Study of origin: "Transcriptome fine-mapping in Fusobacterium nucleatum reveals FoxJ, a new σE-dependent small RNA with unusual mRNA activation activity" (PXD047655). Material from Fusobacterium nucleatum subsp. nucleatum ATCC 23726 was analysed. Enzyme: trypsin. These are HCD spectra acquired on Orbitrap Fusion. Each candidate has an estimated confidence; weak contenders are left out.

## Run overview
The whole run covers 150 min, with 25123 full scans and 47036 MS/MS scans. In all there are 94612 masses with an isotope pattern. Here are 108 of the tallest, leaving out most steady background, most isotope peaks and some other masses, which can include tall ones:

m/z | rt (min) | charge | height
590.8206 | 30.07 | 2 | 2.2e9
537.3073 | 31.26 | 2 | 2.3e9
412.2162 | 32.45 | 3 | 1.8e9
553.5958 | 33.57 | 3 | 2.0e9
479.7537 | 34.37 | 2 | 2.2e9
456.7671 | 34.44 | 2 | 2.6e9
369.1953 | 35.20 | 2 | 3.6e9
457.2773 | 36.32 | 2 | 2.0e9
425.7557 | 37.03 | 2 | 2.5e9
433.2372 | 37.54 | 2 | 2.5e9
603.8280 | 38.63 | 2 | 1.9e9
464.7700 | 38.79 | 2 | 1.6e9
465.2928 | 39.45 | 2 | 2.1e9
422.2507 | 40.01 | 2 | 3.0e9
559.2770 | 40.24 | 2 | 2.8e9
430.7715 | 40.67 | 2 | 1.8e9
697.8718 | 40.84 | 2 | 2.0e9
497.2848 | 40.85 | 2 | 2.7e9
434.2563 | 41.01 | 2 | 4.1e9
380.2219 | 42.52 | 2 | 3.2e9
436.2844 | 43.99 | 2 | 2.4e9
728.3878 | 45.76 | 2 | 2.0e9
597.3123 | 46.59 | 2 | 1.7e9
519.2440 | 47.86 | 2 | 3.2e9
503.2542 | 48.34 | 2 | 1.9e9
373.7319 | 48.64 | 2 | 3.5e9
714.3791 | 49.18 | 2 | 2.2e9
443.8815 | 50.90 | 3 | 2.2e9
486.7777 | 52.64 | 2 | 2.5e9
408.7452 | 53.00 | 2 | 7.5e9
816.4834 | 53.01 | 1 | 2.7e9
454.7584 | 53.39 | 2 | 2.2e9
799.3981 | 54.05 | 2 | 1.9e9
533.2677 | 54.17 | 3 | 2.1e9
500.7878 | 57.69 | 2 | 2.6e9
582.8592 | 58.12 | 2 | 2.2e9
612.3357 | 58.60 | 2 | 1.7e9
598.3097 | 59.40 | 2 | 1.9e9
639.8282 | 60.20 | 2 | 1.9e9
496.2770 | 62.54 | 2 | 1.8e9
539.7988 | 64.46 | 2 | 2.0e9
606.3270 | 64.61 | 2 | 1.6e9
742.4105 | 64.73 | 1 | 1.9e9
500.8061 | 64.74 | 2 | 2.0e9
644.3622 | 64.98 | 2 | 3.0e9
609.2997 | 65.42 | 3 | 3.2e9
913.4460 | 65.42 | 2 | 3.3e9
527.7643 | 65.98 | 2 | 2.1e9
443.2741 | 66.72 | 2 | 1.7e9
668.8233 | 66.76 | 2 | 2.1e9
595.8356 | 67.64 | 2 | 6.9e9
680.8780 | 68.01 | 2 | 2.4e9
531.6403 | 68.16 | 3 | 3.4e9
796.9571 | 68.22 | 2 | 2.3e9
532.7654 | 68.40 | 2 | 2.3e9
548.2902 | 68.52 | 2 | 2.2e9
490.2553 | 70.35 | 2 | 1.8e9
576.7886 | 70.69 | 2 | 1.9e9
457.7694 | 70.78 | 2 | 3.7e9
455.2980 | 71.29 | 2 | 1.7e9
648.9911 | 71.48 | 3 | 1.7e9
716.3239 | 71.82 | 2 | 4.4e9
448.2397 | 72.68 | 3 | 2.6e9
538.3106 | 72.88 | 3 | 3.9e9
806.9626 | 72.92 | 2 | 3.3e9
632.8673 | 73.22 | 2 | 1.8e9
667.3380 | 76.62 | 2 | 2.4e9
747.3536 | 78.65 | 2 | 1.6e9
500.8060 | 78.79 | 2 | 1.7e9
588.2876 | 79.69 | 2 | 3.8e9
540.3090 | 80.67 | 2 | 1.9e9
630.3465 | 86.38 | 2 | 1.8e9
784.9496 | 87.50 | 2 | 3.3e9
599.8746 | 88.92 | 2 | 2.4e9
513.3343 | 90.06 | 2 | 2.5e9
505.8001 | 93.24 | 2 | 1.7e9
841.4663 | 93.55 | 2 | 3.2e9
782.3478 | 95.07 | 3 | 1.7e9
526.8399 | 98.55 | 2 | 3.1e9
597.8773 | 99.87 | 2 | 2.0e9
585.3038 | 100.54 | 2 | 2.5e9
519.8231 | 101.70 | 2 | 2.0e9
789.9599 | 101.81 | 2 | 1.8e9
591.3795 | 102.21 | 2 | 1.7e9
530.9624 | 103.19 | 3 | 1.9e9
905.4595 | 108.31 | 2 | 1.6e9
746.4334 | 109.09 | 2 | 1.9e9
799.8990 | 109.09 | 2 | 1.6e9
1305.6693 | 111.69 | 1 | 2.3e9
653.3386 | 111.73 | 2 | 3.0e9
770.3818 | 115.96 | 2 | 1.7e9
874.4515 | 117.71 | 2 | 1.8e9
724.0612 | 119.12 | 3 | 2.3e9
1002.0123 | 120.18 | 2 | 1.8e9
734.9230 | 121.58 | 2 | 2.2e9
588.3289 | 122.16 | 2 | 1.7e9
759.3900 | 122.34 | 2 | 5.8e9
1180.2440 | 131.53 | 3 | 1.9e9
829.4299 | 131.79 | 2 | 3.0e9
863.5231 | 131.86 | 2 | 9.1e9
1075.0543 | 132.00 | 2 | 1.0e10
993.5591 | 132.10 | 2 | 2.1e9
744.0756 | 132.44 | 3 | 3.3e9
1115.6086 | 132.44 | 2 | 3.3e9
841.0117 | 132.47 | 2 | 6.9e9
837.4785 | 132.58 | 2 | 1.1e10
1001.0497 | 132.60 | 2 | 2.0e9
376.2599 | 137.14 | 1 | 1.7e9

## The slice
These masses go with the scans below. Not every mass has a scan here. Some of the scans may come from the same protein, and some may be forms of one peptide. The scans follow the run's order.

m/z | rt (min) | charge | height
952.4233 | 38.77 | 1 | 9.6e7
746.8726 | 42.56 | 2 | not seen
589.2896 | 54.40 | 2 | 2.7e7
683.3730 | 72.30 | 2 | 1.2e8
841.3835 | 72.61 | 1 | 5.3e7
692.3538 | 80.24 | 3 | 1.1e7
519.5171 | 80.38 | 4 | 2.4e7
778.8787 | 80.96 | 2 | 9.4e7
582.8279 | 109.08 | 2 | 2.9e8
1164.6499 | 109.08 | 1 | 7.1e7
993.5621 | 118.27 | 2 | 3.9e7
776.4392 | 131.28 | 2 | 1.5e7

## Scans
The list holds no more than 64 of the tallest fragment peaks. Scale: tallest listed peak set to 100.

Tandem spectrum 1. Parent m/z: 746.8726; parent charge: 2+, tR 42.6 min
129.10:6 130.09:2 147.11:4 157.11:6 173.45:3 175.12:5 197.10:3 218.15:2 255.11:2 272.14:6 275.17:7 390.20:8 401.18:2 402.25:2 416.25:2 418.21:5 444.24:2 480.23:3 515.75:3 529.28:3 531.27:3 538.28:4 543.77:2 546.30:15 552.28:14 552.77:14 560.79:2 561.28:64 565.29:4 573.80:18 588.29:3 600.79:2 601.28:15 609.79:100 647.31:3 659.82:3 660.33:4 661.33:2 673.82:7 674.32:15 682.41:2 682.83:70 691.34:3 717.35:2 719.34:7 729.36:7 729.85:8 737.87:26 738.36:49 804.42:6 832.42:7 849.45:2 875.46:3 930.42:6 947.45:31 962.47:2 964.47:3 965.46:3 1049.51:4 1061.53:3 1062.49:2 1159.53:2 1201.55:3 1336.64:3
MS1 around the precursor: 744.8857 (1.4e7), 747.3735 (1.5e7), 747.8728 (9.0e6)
Peaks accounted for: nothing assigned
Peptide call: none found

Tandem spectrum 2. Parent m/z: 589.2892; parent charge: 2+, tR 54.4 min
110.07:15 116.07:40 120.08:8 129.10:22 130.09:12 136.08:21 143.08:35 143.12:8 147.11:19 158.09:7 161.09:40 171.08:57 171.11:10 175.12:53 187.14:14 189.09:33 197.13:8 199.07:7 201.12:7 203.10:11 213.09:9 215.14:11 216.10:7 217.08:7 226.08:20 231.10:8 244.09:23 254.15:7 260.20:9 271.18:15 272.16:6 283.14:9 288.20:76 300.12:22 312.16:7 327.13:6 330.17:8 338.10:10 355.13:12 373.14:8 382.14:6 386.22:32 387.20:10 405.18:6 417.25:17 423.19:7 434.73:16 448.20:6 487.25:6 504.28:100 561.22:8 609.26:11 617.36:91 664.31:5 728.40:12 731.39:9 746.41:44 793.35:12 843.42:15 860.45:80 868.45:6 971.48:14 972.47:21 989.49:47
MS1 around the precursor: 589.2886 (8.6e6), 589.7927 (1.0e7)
Peaks accounted for: 175.12 -> y1 +R; 288.20 -> y2 +I; 417.25 -> y3 +E; 504.28 -> y4 +S; 617.36 -> y5 +L; 746.41 -> y6 +E; 860.45 -> y7 +N; 989.49 -> y8 +E; 189.09 -> b2 +ST; 561.22 -> b5 +ENE; 158.09 -> y1-NH3; 271.18 -> y2-NH3; 487.25 -> y4-NH3; 728.40 -> y6-H2O; 843.42 -> y7-NH3; 971.48 -> y8-H2O; 972.47 -> y8-NH3; 171.08 -> b2-H2O; 300.12 -> b3-H2O; 161.09 -> a2; 199.07 -> int(SE-H2O); 201.12 -> int(LS); 203.10 -> int(TE-CO); 213.09 -> int(TE-H2O); 216.10 -> int(EN-CO); 217.08 -> int(SE); 226.08 -> int(EN-H2O); 231.10 -> int(TE); 244.09 -> int(EN); 312.16 -> int(ELS-H2O); 330.17 -> int(ELS); 355.13 -> int(ENE-H2O); 373.14 -> int(ENE)
Peptide call: STENELSEIR
Chance of being right: 0.99
Next best: none close

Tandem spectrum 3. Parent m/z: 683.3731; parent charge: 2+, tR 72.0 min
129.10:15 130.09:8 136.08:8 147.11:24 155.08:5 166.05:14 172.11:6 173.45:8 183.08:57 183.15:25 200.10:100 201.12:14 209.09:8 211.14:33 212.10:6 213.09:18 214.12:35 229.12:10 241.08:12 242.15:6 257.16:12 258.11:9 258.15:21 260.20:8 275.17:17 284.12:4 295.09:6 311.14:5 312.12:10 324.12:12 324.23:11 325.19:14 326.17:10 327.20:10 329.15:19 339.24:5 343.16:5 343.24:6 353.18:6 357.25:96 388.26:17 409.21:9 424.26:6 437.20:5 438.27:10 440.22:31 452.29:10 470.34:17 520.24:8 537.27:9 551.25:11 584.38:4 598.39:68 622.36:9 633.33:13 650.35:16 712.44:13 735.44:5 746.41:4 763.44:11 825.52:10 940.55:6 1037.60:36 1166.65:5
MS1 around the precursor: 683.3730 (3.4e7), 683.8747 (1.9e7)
Peaks accounted for: 147.11 -> y1 +K; 275.17 -> y2 +Q; 388.26 -> y3 +I; 598.39 -> y5 +PL; 712.44 -> y6 +N; 825.52 -> y7 +L; 940.55 -> y8 +D; 1037.60 -> y9 +P; 1166.65 -> y10 +E; 200.10 -> b2 +AQ; 329.15 -> b3 +E; 129.10 -> y1-H2O; 130.09 -> y1-NH3; 257.16 -> y2-H2O; 258.15 -> y2-NH3; 183.08 -> b2-NH3; 311.14 -> b3-H2O; 312.12 -> b3-NH3; 172.11 -> a2; 183.15 -> int(PL-CO); 201.12 -> int(DL-CO); 211.14 -> int(PL); 212.10 -> int(NP); 213.09 -> int(PD); 229.12 -> int(DL); 242.15 -> int(IQ); 258.11 -> int(QE); 324.23 -> int(PLI); 325.19 -> int(LNP); 326.17 -> int(PDL); 343.16 -> int(DLN); 438.27 -> int(LNPL); 440.22 -> int(PDLN); 452.29 -> int(PLIQ); 537.27 -> int(PDLNP); 650.35 -> int(PDLNPL)
Peptide call: AQEPDLNPLIQK
Chance of being right: 0.99
Next best: none close

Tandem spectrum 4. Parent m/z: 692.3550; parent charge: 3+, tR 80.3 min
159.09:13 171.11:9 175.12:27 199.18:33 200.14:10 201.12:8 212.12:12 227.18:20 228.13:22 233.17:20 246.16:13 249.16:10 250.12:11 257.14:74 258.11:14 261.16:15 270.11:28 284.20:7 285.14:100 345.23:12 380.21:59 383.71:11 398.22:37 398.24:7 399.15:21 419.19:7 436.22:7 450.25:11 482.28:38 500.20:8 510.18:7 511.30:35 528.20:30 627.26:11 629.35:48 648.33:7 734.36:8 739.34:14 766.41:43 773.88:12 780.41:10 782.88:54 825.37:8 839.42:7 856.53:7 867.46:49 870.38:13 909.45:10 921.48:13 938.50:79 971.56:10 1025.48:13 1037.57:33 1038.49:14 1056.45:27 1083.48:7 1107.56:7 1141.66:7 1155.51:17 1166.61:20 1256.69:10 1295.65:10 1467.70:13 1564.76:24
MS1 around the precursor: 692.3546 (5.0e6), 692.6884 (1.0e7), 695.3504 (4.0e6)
Peaks accounted for: 175.12 -> y1 +R; 246.16 -> y2 +A; 345.23 -> y3 +V; 482.28 -> y4 +H; 629.35 -> y5 +F; 766.41 -> y6 +H; 383.71 -> y6^2; 867.46 -> y7 +T; 938.50 -> y8 +A; 1037.57 -> y9 +V; 1166.61 -> y10 +E; 1295.65 -> y11 +E; 648.33 -> y11^2; 1467.70 -> y13 +GD; 734.36 -> y13^2; 1564.76 -> y14 +P; 782.88 -> y14^2; 839.42 -> y15^2 +L; 285.14 -> b2 +HF; 398.22 -> b3 +I; 511.30 -> b4 +L; 780.41 -> b7 +PGD; 909.45 -> b8 +E; 1038.49 -> b9 +E; 921.48 -> y8-NH3; 773.88 -> y14-H2O^2; 380.21 -> b3-H2O; 257.14 -> a2; 171.11 -> int(VA); 199.18 -> int(IL-CO); 227.18 -> int(IL); 233.17 -> int(FI-CO); 261.16 -> int(FI); 270.11 -> int(PGD); 399.15 -> int(PGDE); 528.20 -> int(PGDEE); 627.26 -> int(PGDEEV)
Peptide call: HFILPGDEEVATHFHVAR
Chance of being right: 0.99
Next best: none close

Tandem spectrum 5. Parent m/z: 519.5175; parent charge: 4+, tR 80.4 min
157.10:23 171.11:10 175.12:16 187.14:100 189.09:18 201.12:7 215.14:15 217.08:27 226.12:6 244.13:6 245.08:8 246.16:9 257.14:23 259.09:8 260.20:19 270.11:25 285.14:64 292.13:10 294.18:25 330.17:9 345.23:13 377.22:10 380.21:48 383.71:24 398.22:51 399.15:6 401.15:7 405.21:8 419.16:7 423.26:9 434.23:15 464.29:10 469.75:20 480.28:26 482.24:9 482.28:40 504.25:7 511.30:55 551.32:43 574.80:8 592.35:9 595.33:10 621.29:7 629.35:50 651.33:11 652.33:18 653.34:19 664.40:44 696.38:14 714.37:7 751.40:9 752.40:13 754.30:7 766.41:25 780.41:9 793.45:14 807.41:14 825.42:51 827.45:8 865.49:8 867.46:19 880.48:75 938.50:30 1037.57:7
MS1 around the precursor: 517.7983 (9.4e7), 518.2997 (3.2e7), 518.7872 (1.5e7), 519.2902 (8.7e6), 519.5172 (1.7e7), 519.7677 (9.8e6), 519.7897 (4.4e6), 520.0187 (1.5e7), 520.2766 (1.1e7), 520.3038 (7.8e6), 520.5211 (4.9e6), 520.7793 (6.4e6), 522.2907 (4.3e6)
The same neutral mass as scan 4, in a different charge state and at about the same time. Shared peaks include scan 4's y3, y4, y5, y6, y6^2, y7, y8 and y9.
Peaks accounted for: 175.12 -> y1 +R; 246.16 -> y2 +A; 345.23 -> y3 +V; 482.28 -> y4 +H; 629.35 -> y5 +F; 766.41 -> y6 +H; 383.71 -> y6^2; 867.46 -> y7 +T; 434.23 -> y7^2; 938.50 -> y8 +A; 469.75 -> y8^2; 1037.57 -> y9 +V; 285.14 -> b2 +HF; 398.22 -> b3 +I; 511.30 -> b4 +L; 780.41 -> b7 +PGD; 574.80 -> y10-H2O^2; 380.21 -> b3-H2O; 257.14 -> a2; 270.11 -> int(PGD); 399.15 -> int(PGDE)
Peptide call: HFILPGDEEVATHFHVAR
Chance of being right: 0.99
Next best: none close

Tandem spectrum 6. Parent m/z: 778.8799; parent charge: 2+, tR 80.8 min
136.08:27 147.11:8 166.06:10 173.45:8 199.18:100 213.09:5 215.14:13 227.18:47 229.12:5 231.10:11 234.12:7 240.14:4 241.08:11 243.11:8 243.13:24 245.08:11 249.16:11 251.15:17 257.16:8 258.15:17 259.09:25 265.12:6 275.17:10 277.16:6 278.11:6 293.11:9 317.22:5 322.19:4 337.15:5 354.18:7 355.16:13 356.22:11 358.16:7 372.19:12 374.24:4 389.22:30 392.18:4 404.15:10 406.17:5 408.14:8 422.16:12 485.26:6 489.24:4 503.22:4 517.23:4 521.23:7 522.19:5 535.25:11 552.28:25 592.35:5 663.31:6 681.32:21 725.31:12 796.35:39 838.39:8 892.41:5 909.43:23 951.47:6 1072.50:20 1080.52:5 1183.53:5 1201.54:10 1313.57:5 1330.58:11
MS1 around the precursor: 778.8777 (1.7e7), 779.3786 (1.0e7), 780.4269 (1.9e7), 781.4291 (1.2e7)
Peaks accounted for: 147.11 -> y1 +K; 275.17 -> y2 +Q; 389.22 -> y3 +N; 552.28 -> y4 +Y; 681.32 -> y5 +E; 796.35 -> y6 +D; 909.43 -> y7 +I; 1072.50 -> y8 +Y; 1201.54 -> y9 +E; 1330.58 -> y10 +E; 227.18 -> b2 +LL; 356.22 -> b3 +E; 485.26 -> b4 +E; 257.16 -> y2-H2O; 258.15 -> y2-NH3; 372.19 -> y3-NH3; 535.25 -> y4-NH3; 663.31 -> y5-H2O; 892.41 -> y7-NH3; 1183.53 -> y9-H2O; 1313.57 -> y10-NH3; 199.18 -> a2; 215.14 -> int(LE-CO); 229.12 -> int(ID); 231.10 -> int(EE-CO); 241.08 -> int(EE-H2O); 243.11 -> int(NQ); 243.13 -> int(LE); 245.08 -> int(DE); 249.16 -> int(YI-CO); 259.09 -> int(EE); 265.12 -> int(EY-CO); 277.16 -> int(YI); 278.11 -> int(YN); 293.11 -> int(EY); 358.16 -> int(IDE); 392.18 -> int(YID); 404.15 -> int(EEY-H2O); 406.17 -> int(YNQ); 408.14 -> int(DEY); 422.16 -> int(EEY); 521.23 -> int(EYID); 522.19 -> int(DEYN); 136.08 -> imm. Y
Peptide call: LLEEYIDEYNQK
Chance of being right: 0.99
Next best: none close
Another precursor seems to contribute: GSATC(cam)ELIFENC(cam)R, 2+, precursor 778.85. Ions: 725.31 -> y5; 838.39 -> y6; 951.47 -> y7; 1080.52 -> y8

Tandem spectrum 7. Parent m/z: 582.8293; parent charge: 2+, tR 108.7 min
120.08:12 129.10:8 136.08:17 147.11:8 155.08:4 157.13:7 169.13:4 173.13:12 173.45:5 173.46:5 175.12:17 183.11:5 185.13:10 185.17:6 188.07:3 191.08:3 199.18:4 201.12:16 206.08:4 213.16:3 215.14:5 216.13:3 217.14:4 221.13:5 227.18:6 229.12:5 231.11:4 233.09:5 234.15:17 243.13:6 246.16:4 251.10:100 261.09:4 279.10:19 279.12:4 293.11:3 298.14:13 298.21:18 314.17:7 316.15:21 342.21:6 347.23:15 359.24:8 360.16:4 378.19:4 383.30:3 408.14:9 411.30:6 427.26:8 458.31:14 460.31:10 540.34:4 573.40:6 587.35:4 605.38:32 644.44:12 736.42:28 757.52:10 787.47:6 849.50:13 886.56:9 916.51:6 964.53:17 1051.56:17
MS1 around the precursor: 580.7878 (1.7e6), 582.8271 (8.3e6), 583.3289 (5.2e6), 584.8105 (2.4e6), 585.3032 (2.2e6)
Peaks accounted for: 175.12 -> y1 +R; 246.16 -> y2 +A; 359.24 -> y3 +L; 458.31 -> y4 +V; 605.38 -> y5 +F; 736.42 -> y6 +M; 849.50 -> y7 +L; 964.53 -> y8 +D; 1051.56 -> y9 +S; 201.12 -> b2 +LS; 316.15 -> b3 +D; 342.21 -> y3-NH3; 183.11 -> b2-H2O; 298.14 -> b3-H2O; 173.13 -> a2; 360.16 -> int(DLM); 378.19 -> int(MFV); 120.08 -> imm. F
Peptide call: LSDLMFVLAR
Chance of being right: 0.99
Next best: none close

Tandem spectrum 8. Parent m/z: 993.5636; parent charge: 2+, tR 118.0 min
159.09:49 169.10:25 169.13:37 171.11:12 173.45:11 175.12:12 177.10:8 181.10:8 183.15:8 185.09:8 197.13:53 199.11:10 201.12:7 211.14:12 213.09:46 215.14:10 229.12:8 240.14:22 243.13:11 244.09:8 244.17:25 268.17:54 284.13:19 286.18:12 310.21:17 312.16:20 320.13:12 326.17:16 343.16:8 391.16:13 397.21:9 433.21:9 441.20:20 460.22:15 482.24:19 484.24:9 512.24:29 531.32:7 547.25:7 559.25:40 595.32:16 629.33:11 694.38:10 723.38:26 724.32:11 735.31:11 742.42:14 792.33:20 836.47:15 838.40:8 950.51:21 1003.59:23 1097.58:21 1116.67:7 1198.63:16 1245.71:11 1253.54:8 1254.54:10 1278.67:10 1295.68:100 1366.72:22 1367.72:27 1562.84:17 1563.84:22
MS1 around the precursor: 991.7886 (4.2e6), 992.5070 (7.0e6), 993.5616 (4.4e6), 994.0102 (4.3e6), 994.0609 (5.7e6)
Peaks accounted for: 244.17 -> y2 +PK; 531.32 -> y5 +SSI; 694.38 -> y6 +Y; 1003.59 -> y9 +PLV; 1116.67 -> y10 +L; 1245.71 -> y11 +E; 215.14 -> b2 +LT; 286.18 -> b3 +A; 197.13 -> b2-H2O; 268.17 -> b3-H2O
Peptide call: LTALENVELPLVYSSIPK
Chance of being right: 0.90
Next best: none close

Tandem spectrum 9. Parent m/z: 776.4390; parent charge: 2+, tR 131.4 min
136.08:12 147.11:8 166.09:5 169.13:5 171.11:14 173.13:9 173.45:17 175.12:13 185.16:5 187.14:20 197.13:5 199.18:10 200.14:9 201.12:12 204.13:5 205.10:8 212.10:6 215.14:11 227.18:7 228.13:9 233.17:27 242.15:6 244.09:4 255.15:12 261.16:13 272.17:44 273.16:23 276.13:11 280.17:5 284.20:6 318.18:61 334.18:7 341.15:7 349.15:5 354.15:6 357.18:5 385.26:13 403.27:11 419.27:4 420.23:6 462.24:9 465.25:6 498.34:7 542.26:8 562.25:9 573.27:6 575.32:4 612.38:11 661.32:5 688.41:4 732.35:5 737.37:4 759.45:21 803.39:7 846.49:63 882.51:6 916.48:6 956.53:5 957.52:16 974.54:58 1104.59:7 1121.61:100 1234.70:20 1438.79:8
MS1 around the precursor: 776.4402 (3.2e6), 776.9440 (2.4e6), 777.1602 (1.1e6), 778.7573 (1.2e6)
Peaks accounted for: 175.12 -> y1 +R; 272.17 -> y2 +P; 385.26 -> y3 +L; 498.34 -> y4 +L; 612.38 -> y5 +N; 759.45 -> y6 +F; 846.49 -> y7 +S; 974.54 -> y8 +Q; 1121.61 -> y9 +F; 1234.70 -> y10 +I; 1438.79 -> y12 +GF; 171.11 -> b2 +IG; 318.18 -> b3 +F; 255.15 -> y2-NH3; 956.53 -> y8-H2O; 957.52 -> y8-NH3; 1104.59 -> y9-NH3; 199.18 -> int(LL-CO); 200.14 -> int(NL-CO); 205.10 -> int(GF); 227.18 -> int(LL); 228.13 -> int(NL); 233.17 -> int(FI-CO); 261.16 -> int(FI); 276.13 -> int(FQ); 349.15 -> int(SFN); 462.24 -> int(SFNL); 465.25 -> int(GFIF)
Peptide call: IGFIFQSFNLLPR
Chance of being right: 0.99
Next best: none close

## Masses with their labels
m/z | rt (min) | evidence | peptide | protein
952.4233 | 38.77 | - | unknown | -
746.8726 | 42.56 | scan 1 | unknown | -
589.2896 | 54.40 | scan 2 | STENELSEIR | ABC transporter, ATP-binding protein (D5RDQ7)
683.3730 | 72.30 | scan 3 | AQEPDLNPLIQK | Corrinoid adenosyltransferase (D5RBQ7)
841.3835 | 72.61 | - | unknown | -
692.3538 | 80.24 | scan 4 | HFILPGDEEVATHFHVAR | Corrinoid adenosyltransferase (D5RBQ7)
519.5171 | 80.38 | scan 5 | HFILPGDEEVATHFHVAR | Corrinoid adenosyltransferase (D5RBQ7)
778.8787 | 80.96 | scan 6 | LLEEYIDEYNQK | Corrinoid adenosyltransferase (D5RBQ7)
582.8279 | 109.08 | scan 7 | LSDLMFVLAR | Corrinoid adenosyltransferase (D5RBQ7)
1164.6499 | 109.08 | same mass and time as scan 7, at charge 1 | LSDLMFVLAR | Corrinoid adenosyltransferase (D5RBQ7)
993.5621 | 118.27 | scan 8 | LTALENVELPLVYSSIPK | ABC transporter, ATP-binding protein (D5RDQ7)
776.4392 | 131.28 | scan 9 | IGFIFQSFNLLPR | ABC transporter, ATP-binding protein (D5RDQ7)

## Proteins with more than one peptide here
- Scans 2, 8 and 9: 3 peptides of ABC transporter, ATP-binding protein (HMPREF0397_1342, D5RDQ7). These scans cover residues 73-82 and 86-116 of its 220 residues.
- Scans 3, 4, 5, 6 and 7: 4 peptides of Corrinoid adenosyltransferase (HMPREF0397_0642, D5RBQ7). These scans cover residues 101-112, 118-135, 150-161 and 166-175 of its 192 residues.